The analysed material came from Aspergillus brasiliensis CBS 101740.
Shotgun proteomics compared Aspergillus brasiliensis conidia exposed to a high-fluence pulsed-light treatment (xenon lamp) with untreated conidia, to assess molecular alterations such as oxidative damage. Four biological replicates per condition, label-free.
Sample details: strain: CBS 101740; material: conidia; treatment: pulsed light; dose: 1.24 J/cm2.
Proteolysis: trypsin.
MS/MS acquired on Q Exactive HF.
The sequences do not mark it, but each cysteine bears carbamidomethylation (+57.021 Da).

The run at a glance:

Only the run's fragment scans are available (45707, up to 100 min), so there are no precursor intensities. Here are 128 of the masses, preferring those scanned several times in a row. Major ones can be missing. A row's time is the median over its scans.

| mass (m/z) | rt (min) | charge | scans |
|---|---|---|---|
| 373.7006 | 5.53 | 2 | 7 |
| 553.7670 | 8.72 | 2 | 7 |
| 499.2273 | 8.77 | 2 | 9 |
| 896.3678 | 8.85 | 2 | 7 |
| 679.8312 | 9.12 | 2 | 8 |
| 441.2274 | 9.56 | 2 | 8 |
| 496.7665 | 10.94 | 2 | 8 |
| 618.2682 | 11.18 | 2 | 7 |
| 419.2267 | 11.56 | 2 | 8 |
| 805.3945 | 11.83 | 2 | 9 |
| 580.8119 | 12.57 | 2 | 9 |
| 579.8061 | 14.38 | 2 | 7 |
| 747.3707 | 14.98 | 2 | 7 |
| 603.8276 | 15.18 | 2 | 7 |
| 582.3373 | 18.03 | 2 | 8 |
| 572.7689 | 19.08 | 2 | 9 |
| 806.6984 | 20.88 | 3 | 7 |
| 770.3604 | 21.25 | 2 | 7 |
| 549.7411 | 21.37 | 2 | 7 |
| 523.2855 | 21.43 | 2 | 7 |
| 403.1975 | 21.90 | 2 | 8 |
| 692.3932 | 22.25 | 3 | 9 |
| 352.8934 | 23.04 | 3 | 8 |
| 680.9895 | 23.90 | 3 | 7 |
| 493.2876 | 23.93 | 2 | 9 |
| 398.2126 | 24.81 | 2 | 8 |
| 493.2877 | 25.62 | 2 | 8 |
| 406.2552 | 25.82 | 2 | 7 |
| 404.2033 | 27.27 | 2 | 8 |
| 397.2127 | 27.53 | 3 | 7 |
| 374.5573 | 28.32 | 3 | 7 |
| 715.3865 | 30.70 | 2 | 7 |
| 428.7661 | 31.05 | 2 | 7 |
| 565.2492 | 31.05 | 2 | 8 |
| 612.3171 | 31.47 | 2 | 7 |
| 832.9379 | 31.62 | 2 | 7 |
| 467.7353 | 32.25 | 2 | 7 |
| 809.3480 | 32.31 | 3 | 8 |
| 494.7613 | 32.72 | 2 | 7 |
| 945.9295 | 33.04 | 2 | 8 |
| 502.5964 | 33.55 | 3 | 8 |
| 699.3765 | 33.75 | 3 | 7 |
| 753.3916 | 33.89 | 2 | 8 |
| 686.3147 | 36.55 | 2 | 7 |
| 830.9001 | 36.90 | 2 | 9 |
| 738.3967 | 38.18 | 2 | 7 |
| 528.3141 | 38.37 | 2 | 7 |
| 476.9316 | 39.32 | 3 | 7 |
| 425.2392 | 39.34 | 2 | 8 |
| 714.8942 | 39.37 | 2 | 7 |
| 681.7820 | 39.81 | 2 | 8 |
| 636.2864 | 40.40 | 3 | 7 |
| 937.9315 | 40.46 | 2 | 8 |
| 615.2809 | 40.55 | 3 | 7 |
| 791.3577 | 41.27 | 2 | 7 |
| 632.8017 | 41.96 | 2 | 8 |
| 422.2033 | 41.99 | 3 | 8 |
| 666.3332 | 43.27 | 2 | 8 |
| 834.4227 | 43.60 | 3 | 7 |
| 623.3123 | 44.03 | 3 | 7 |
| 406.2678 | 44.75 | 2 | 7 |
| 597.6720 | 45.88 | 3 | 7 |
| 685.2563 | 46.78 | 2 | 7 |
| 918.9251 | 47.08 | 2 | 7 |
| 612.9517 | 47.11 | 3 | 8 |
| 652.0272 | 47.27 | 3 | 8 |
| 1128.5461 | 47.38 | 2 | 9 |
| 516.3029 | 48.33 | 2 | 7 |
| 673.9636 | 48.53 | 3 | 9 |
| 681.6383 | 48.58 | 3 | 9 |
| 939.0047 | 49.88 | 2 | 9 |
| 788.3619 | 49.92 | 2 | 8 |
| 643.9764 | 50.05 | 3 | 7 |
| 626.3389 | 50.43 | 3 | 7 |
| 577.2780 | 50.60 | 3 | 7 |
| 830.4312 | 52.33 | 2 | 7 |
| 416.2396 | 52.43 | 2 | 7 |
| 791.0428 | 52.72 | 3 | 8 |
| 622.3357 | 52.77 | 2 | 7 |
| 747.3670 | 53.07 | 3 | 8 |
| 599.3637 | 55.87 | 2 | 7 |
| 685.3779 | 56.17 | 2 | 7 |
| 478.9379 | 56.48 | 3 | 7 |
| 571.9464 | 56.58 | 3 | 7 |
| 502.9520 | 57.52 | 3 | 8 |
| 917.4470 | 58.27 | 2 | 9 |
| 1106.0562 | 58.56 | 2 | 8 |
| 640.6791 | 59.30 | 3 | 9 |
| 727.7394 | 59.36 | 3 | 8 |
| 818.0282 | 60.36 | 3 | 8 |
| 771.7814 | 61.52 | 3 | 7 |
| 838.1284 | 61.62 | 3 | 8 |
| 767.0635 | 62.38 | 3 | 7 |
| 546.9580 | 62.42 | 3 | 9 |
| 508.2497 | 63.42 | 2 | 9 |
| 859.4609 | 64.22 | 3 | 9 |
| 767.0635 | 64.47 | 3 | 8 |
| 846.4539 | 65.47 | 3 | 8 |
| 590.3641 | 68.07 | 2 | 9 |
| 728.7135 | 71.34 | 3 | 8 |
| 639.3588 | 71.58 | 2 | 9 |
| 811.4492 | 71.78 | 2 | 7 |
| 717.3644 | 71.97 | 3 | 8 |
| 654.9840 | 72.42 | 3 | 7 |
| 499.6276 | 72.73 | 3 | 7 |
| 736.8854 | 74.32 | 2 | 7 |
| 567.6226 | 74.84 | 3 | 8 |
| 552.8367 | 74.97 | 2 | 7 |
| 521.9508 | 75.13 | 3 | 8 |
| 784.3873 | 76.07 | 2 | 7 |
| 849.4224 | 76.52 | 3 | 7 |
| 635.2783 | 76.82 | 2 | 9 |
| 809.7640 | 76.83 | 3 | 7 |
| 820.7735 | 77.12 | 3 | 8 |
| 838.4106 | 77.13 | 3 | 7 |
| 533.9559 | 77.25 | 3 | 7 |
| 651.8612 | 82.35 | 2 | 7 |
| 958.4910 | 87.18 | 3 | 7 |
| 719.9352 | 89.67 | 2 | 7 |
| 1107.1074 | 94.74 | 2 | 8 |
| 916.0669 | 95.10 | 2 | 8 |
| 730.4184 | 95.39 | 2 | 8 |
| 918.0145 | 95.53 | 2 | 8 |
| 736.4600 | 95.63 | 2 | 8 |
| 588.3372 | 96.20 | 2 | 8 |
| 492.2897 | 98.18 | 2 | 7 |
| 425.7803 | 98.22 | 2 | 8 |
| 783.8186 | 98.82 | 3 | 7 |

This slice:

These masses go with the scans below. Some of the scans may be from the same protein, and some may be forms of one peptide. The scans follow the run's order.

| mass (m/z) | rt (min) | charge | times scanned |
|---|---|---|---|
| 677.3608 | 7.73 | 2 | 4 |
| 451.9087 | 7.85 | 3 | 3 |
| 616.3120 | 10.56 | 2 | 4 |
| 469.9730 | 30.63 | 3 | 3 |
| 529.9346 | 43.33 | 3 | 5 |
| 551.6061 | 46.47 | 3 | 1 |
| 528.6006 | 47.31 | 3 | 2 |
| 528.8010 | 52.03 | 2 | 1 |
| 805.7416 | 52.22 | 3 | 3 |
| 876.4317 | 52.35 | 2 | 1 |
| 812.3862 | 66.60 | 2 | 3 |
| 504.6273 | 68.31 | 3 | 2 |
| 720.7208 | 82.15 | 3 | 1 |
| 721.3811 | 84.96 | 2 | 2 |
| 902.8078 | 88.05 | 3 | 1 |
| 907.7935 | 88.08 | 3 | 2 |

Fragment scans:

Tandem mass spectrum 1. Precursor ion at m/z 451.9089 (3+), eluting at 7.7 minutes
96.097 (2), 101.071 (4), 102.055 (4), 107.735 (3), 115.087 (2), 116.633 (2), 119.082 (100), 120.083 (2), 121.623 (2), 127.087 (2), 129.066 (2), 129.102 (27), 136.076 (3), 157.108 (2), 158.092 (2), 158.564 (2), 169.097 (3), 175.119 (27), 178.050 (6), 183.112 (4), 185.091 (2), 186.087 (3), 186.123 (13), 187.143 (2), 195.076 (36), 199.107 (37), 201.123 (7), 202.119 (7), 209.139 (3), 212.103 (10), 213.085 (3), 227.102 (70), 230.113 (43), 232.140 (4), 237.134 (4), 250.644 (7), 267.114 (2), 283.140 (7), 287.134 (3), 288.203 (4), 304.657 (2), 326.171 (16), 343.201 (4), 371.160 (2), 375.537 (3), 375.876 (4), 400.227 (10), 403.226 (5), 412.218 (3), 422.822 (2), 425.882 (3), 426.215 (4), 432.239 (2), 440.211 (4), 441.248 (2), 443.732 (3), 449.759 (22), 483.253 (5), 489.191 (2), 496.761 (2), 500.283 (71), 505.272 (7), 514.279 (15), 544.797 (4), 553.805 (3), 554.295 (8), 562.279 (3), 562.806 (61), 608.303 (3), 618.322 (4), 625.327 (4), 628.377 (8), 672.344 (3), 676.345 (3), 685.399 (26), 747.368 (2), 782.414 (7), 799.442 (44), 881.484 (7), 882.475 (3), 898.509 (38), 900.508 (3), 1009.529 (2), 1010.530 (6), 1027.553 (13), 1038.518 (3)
First choice: TQPEVNGKPVER, 99%
Marked peaks:
ion	m/z
imm Q	101.071
imm E	102.055
y1-18	157.108
y1-17	158.092
y1	175.119
internal-GK	186.123
internal-PE-28	199.107
y3(2+)	202.119
b2-18	212.103
b2-17	213.085
internal-PE	227.102
b2	230.113
y4(2+)	250.644
y2-17	287.134
internal-PEV	326.171
y6(2+)	343.201
y10(3+)	375.537
y7(2+)	400.227
y3	403.226
internal-PEVN	440.211
y8-17(2+)	441.248
y8(2+)	449.759
y4-17	483.253
y4	500.283
y9-18(2+)	505.272
y9(2+)	514.279
y10-18(2+)	553.805
y10-17(2+)	554.295
y10(2+)	562.806
y11-17(2+)	618.322
internal-PEVNGK	625.327
y5	628.377
y6	685.399
y7-17	782.414
y7	799.442
y8-17	881.484
y8	898.509
y9-17	1010.530
y9	1027.553

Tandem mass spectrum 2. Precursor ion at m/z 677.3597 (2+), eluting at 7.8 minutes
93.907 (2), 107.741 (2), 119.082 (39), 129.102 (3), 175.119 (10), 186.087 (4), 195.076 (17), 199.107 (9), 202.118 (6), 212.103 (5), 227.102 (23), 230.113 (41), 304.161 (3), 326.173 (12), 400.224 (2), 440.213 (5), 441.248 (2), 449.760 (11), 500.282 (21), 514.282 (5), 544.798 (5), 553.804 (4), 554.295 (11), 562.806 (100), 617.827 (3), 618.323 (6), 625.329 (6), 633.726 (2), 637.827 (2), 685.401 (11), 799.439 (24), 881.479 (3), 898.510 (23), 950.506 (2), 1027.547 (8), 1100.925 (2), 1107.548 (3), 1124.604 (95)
The same neutral mass as scan 1, in a different charge state and at about the same time. The peaks in common include that scan's y6, y7, y7(2+), y8, y8(2+), y9, y9(2+) and y10(2+).
First choice: TQPEVNGKPVER, 99%
Marked peaks:
ion	m/z
y1	175.119
internal-PE-28	199.107
a2	202.118
b2-18	212.103
internal-PE	227.102
b2	230.113
y2	304.161
internal-PEV	326.173
y7(2+)	400.224
internal-PEVN	440.213
y8-17(2+)	441.248
y8(2+)	449.760
y4	500.282
y9(2+)	514.282
y10-18(2+)	553.804
y10-17(2+)	554.295
y10(2+)	562.806
y11-18(2+)	617.827
y11-17(2+)	618.323
internal-PEVNGK	625.329
y6	685.401
y7	799.439
y8-17	881.479
y8	898.510
y9	1027.547
y10	1124.604

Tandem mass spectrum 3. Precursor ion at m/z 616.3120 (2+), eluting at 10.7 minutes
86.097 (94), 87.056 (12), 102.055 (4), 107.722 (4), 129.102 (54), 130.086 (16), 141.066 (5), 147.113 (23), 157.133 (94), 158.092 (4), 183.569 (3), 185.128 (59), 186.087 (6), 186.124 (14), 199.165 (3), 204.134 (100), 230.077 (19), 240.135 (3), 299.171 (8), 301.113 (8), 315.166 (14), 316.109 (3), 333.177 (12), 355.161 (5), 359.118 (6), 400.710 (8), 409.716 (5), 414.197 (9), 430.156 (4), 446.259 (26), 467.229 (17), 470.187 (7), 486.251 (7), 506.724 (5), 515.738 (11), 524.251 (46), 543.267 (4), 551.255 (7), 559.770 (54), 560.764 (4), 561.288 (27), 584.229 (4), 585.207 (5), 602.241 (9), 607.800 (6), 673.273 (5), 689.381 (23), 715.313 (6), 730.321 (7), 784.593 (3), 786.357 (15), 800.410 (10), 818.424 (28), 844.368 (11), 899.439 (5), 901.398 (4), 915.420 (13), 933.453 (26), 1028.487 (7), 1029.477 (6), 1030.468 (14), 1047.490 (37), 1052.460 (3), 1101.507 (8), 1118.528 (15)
First choice: LANDEKDLEGK, 99%
Marked peaks:
ion	m/z
imm L/I	86.097
imm N	87.056
imm E	102.055
y1-18	129.102
y1-17	130.086
y1	147.113
a2	157.133
internal-AN-28	158.092
b2	185.128
internal-AN	186.087
y2-18	186.124
y2	204.134
internal-ND	230.077
b3	299.171
internal-AND	301.113
y3-18	315.166
y3	333.177
internal-NDE	359.118
y7-18(2+)	400.710
y7(2+)	409.716
b4	414.197
internal-ANDE	430.156
y4	446.259
y8(2+)	467.229
internal-EKDL	486.251
y9-17(2+)	515.738
y9(2+)	524.251
y10-17(2+)	551.255
y10(2+)	559.770
y5	561.288
prec-17(2+)	607.800
y6	689.381
b7	786.357
y7-18	800.410
y7	818.424
b8	899.439
y8	933.453
b9	1028.487
y9-18	1029.477
y9-17	1030.468
y9	1047.490
y10-17	1101.507
y10	1118.528

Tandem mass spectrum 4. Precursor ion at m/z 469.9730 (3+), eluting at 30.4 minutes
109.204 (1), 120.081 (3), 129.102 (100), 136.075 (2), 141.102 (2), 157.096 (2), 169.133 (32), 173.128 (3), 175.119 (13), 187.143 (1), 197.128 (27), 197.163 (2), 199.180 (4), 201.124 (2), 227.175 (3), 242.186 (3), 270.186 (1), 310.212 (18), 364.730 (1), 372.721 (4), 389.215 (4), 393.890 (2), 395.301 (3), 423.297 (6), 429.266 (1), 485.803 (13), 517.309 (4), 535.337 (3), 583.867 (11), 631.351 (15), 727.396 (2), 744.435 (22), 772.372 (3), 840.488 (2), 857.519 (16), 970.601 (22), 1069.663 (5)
First choice: IKPVLIINKVDR, 99%
Marked peaks:
ion	m/z
y1	175.119
b2	242.186
internal-PVL	310.212
y6(2+)	372.721
y3	389.215
internal-PVLI	423.297
y7(2+)	429.266
y8(2+)	485.803
y4	517.309
y9(2+)	535.337
y10(2+)	583.867
y5	631.351
y6	744.435
y7-17	840.488
y7	857.519
y8	970.601
y9	1069.663

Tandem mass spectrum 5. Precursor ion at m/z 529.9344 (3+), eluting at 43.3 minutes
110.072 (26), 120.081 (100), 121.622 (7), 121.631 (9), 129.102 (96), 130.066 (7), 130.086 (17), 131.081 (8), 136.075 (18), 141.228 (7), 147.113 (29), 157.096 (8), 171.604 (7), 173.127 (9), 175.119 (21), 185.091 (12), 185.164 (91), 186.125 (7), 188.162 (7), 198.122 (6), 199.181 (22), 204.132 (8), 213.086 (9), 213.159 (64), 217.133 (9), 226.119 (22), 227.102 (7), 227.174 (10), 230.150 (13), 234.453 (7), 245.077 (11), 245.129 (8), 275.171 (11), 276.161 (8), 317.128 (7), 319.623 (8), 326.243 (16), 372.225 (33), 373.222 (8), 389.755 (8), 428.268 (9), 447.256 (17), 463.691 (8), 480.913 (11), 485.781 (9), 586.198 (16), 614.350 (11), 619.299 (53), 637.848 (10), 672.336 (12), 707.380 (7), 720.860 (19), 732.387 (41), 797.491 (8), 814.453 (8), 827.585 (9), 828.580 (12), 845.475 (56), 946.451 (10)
First choice: FPDEEDLKEIPQK, 99%
Marked peaks:
ion	m/z
imm F	120.081
y1-18	129.102
y1-17	130.086
y1	147.113
a2	217.133
b2	245.129
y2	275.171
y3	372.225
y7(2+)	428.268
y12(3+)	480.913
y8(2+)	485.781
internal-PDEED	586.198
y5	614.350
y11(2+)	672.336
y12(2+)	720.860

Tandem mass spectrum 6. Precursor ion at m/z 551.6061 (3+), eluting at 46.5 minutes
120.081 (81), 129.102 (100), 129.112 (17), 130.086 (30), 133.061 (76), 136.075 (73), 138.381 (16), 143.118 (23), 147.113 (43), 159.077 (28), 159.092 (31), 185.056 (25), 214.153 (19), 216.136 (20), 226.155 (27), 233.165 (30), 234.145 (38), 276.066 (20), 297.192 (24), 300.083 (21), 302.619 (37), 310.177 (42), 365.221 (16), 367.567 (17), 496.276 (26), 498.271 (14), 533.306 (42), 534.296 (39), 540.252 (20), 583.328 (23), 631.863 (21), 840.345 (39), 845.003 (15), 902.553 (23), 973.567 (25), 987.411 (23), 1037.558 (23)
First choice: DCDPKAPLM(ox)LYVSK, 99%
Marked peaks:
ion	m/z
y1-18	129.102
y1-17	130.086
imm Y	136.075
y1	147.113
y2-18	216.136
y2	234.145
b2	276.066
internal-PKA	297.192
y4	496.276
y11(2+)	631.863
y9-64	973.567

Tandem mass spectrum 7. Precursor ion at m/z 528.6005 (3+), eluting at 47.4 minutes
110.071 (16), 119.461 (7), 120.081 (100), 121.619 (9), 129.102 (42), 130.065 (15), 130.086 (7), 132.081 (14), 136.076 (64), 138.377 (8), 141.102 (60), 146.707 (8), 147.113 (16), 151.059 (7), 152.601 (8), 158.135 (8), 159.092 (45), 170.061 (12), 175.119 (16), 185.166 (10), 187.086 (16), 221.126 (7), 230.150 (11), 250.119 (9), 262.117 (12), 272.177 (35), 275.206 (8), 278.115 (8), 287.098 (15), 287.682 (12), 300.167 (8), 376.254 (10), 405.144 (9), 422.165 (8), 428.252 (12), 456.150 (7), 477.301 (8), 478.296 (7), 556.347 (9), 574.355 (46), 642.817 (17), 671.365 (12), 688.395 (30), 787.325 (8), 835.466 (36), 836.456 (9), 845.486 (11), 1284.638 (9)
First choice: unidentified

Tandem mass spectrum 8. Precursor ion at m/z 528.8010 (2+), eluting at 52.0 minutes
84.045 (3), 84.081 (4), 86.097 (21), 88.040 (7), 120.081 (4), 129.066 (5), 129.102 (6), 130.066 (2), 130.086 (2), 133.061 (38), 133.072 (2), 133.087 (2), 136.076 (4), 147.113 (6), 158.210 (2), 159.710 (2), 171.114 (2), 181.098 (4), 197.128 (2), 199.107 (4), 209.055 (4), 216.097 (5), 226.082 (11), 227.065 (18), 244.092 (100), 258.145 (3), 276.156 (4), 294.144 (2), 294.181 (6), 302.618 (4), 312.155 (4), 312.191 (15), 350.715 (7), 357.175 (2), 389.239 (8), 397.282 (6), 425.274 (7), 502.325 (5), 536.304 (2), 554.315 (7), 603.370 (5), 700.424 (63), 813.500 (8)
First choice: DQIPTLLEK, 99%
Marked peaks:
ion	m/z
imm E-18	84.045
imm K-17	84.081
imm L/I	86.097
a1	88.040
y1-18	129.102
y1-17	130.086
y1	147.113
internal-PT-28	171.114
internal-PT-18	181.098
internal-PT	199.107
a2	216.097
b2-18	226.082
b2-17	227.065
b2	244.092
y2-18	258.145
y2	276.156
internal-IPT-18	294.181
internal-IPT	312.191
y6(2+)	350.715
b3	357.175
y3	389.239
internal-IPTL	425.274
y4	502.325
internal-PTLLE	554.315
y5	603.370
y6	700.424
y7	813.500

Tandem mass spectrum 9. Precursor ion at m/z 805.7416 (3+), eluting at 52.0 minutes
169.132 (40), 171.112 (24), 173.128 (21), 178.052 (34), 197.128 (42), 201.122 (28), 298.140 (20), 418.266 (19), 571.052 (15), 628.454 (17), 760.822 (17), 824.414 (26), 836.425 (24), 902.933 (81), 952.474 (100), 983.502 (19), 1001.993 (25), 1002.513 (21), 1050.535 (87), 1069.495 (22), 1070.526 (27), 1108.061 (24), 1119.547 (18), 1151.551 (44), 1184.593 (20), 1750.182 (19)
First choice: ISDPVVSYRETVSGTSSMTALSK, 90%
Marked peaks:
ion	m/z
internal-PV-28	169.132
a2	173.128
internal-PV	197.128
b2	201.122
b3-18	298.140
y4	418.266
y8	824.414
y17(2+)	902.933
y18(2+)	952.474
y19(2+)	1001.993
y20(2+)	1050.535
y11	1069.495
y21(2+)	1108.061
y22(2+)	1151.551

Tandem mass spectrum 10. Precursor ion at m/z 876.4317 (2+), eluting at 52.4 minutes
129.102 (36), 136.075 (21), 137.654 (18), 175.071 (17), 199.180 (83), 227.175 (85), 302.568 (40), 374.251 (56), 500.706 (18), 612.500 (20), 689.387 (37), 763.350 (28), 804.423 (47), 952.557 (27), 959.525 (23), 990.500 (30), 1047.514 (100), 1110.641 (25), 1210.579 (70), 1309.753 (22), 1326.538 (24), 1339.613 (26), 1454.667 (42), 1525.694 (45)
First choice: LLADEYGWDVTDARK, 99%
Marked peaks:
ion	m/z
y1-18	129.102
imm Y	136.075
a2	199.180
b2	227.175
y3	374.251
y6	689.387
y13(2+)	763.350
y7	804.423
y8	990.500
y9	1047.514
y10	1210.579
y11	1339.613
y12	1454.667
y13	1525.694

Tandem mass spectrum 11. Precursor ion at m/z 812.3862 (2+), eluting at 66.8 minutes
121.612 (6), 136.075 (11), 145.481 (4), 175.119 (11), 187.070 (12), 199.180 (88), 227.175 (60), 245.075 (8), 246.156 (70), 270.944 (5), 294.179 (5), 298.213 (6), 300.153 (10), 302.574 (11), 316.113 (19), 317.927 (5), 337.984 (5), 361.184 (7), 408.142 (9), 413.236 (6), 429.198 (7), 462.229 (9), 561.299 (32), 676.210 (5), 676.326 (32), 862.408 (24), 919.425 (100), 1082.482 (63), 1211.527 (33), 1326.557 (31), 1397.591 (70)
Against scan 10, the neutral mass is about 128.09 Da lighter. Recurring here: that scan's b2. Moved by the same mass: scan 10's y3 to 246.156 (y2 here), y6 to 561.299 (y5 here), y7 to 676.326 (y6 here), y8 to 862.408 (y7 here), y9 to 919.425 (y8 here).
First choice: LLADEYGWDVTDAR, 99%
Marked peaks:
ion	m/z
imm Y	136.075
y1	175.119
internal-AD	187.070
a2	199.180
b2	227.175
internal-DE	245.075
y2	246.156
b3	298.213
internal-LAD	300.153
internal-ADE	316.113
y3	361.184
internal-DEY	408.142
b4	413.236
internal-LADE	429.198
y4	462.229
y5	561.299
y6	676.326
y7	862.408
y8	919.425
y9	1082.482
y10	1211.527
y11	1326.557
y12	1397.591

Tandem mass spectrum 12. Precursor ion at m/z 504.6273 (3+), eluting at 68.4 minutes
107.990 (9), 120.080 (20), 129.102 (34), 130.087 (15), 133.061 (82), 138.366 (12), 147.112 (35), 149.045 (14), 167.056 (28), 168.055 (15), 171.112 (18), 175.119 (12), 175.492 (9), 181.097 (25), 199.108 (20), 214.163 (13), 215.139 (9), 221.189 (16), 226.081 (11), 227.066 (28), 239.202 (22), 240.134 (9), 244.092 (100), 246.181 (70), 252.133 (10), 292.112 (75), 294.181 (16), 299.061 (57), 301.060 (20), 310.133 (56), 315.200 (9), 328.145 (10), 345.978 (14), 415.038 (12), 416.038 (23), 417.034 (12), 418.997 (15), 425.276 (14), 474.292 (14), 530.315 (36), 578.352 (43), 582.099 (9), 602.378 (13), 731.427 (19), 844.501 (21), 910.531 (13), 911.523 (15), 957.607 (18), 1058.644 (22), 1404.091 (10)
Against scan 8, this peptide measures about 455.27 Da heavier. Shared peaks include scan 8's b2 and y1. Moved by the same mass, divided by the ion's charge: that scan's y2 to 731.427 (y6 here), y5 to 1058.644 (y9 here), y6(2+) to 578.352 (y10(2+) here).
First choice: DQIPTLLEKLDVK, 99%
Marked peaks:
ion	m/z
y1-18	129.102
y1-17	130.087
y1	147.112
b2-18	226.081
b2-17	227.066
b2	244.092
y2	246.181
internal-IPTL	425.276
y4	474.292
y10(2+)	578.352
y6	731.427
y9	1058.644

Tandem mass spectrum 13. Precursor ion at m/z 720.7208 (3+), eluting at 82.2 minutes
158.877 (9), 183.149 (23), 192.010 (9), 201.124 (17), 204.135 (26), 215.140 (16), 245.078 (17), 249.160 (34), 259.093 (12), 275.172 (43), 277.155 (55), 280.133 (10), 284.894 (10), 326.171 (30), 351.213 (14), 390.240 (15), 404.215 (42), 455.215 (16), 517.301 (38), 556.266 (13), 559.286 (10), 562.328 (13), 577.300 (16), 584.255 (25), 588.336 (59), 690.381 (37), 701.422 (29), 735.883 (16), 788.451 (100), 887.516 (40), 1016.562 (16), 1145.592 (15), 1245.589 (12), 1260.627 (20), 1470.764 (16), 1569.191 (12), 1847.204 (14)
First choice: LYLTAQPLDEEVSLAIEAGK, 99%
Marked peaks:
ion	m/z
internal-SL	201.124
y2	204.135
internal-LT	215.140
internal-DE	245.078
a2	249.160
internal-EE	259.093
y3	275.172
b2	277.155
internal-PLD	326.171
y7(2+)	351.213
b3	390.240
y4	404.215
internal-PLDE	455.215
y5	517.301
b5	562.328
internal-PLDEE	584.255
y6	588.336
b6	690.381
y7	701.422
y14(2+)	735.883
y8	788.451
y9	887.516
y10	1016.562
y11	1145.592
y12	1260.627
y14	1470.764

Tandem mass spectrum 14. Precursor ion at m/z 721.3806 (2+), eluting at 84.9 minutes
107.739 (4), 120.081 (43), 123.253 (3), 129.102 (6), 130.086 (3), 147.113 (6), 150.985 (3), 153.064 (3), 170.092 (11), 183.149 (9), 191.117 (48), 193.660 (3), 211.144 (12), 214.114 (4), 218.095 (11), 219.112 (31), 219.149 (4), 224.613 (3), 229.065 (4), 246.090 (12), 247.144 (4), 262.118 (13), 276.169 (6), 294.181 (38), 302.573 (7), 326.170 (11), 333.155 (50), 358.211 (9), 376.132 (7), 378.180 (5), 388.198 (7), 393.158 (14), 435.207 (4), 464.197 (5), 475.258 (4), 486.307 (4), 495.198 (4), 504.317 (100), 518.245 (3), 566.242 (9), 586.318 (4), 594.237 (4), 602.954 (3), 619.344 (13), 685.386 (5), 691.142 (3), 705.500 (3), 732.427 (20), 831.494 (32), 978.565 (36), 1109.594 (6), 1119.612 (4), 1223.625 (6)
First choice: AFNMFVLDPIFK, 99%
Marked peaks:
ion	m/z
imm F	120.081
y1-18	129.102
y1-17	130.086
y1	147.113
internal-PI-28	183.149
a2	191.117
internal-PI	211.144
internal-NM-28	218.095
b2	219.112
internal-FV-28	219.149
internal-NM	246.090
internal-FV	247.144
internal-FN	262.118
y2-18	276.169
y2	294.181
internal-LDP	326.170
b3	333.155
internal-PIF	358.211
internal-FNM	393.158
b4	464.197
internal-FVLD	475.258
y4-18	486.307
y4	504.317
b5-17	594.237
y5	619.344
y6	732.427
y7	831.494
y8	978.565

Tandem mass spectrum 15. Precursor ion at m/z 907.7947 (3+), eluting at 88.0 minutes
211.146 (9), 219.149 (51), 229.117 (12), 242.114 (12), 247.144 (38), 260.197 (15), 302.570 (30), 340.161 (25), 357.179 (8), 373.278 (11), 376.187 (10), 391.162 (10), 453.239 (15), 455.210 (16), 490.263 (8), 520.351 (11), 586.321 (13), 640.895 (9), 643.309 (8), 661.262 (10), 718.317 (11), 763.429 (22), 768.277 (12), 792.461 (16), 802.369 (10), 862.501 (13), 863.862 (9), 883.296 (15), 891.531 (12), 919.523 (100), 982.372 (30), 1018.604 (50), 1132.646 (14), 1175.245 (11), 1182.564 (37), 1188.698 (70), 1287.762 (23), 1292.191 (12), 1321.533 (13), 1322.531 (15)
First choice: FVEPIEDVPAGNIVGLVGVDQFLLK with an iron(III) ion in place of three protons (+52.911 Da) (unlocalised), 90%
Marked peaks:
ion	m/z
a2	219.149
internal-VE	229.117
b2	247.144
y2	260.197
internal-PAGN	340.161
y3	373.278
b3	376.187
internal-DQF	391.162
y4	520.351
b5	586.321
y6	763.429
b6	768.277
y7	862.501
b7	883.296
y8	919.523
b8	982.372
y9	1018.604
y11	1188.698
y12	1287.762
b12	1321.533
b12 isotope	1322.531

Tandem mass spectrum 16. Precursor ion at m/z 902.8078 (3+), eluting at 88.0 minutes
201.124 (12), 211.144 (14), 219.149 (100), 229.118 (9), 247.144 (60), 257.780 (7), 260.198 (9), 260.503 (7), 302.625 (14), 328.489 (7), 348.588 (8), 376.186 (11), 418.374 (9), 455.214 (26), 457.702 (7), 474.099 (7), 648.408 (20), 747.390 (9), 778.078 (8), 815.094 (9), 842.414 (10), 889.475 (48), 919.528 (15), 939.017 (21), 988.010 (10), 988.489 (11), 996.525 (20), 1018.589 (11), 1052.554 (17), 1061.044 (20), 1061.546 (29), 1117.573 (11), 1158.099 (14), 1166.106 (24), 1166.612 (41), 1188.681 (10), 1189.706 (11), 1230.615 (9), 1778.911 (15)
First choice: unknown

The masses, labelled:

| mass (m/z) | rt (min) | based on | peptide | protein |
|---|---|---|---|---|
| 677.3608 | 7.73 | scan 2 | TQPEVNGKPVER | Elongation factor 2 (A0A1L9UWY7) |
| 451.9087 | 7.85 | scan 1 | TQPEVNGKPVER | Elongation factor 2 (A0A1L9UWY7) |
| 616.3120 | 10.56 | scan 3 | LANDEKDLEGK | Elongation factor 2 (A0A1L9UWY7) |
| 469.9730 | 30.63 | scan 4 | IKPVLIINKVDR | Elongation factor 2 (A0A1L9UWY7) |
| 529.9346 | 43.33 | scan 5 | FPDEEDLKEIPQK | Elongation factor 2 (A0A1L9UWY7) |
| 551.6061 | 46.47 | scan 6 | DCDPKAPLM(ox)LYVSK | Elongation factor 2 (A0A1L9UWY7) |
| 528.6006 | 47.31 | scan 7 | no label | - |
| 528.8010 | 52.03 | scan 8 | DQIPTLLEK | Elongation factor 2 (A0A1L9UWY7) |
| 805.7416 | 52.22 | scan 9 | ISDPVVSYRETVSGTSSMTALSK | Elongation factor 2 (A0A1L9UWY7) |
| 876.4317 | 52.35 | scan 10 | LLADEYGWDVTDARK | Elongation factor 2 (A0A1L9UWY7) |
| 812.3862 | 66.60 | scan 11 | LLADEYGWDVTDAR | Elongation factor 2 (A0A1L9UWY7) |
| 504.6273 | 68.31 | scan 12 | DQIPTLLEKLDVK | Elongation factor 2 (A0A1L9UWY7) |
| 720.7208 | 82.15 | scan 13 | LYLTAQPLDEEVSLAIEAGK | Elongation factor 2 (A0A1L9UWY7) |
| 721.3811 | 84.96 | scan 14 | AFNMFVLDPIFK | Elongation factor 2 (A0A1L9UWY7) |
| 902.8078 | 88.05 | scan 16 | no label | - |
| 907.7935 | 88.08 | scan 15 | FVEPIEDVPAGNIVGLVGVDQFLLK with an iron(III) ion in place of three protons (+52.911 Da) (unlocalised) | Elongation factor 2 (A0A1L9UWY7) |

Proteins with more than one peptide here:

- Scans 1, 2, 3, 4, 5, 6, 8, 9, 10, 11, 12, 13, 14 and 15: 13 peptides of Elongation factor 2 (ASPBRDRAFT_400991, A0A1L9UWY7). These scans cover residues 69-81, 140-151, 249-272, 283-306, 360-373, 430-454, 545-567, 575-594 and 607-621 of its 832 residues.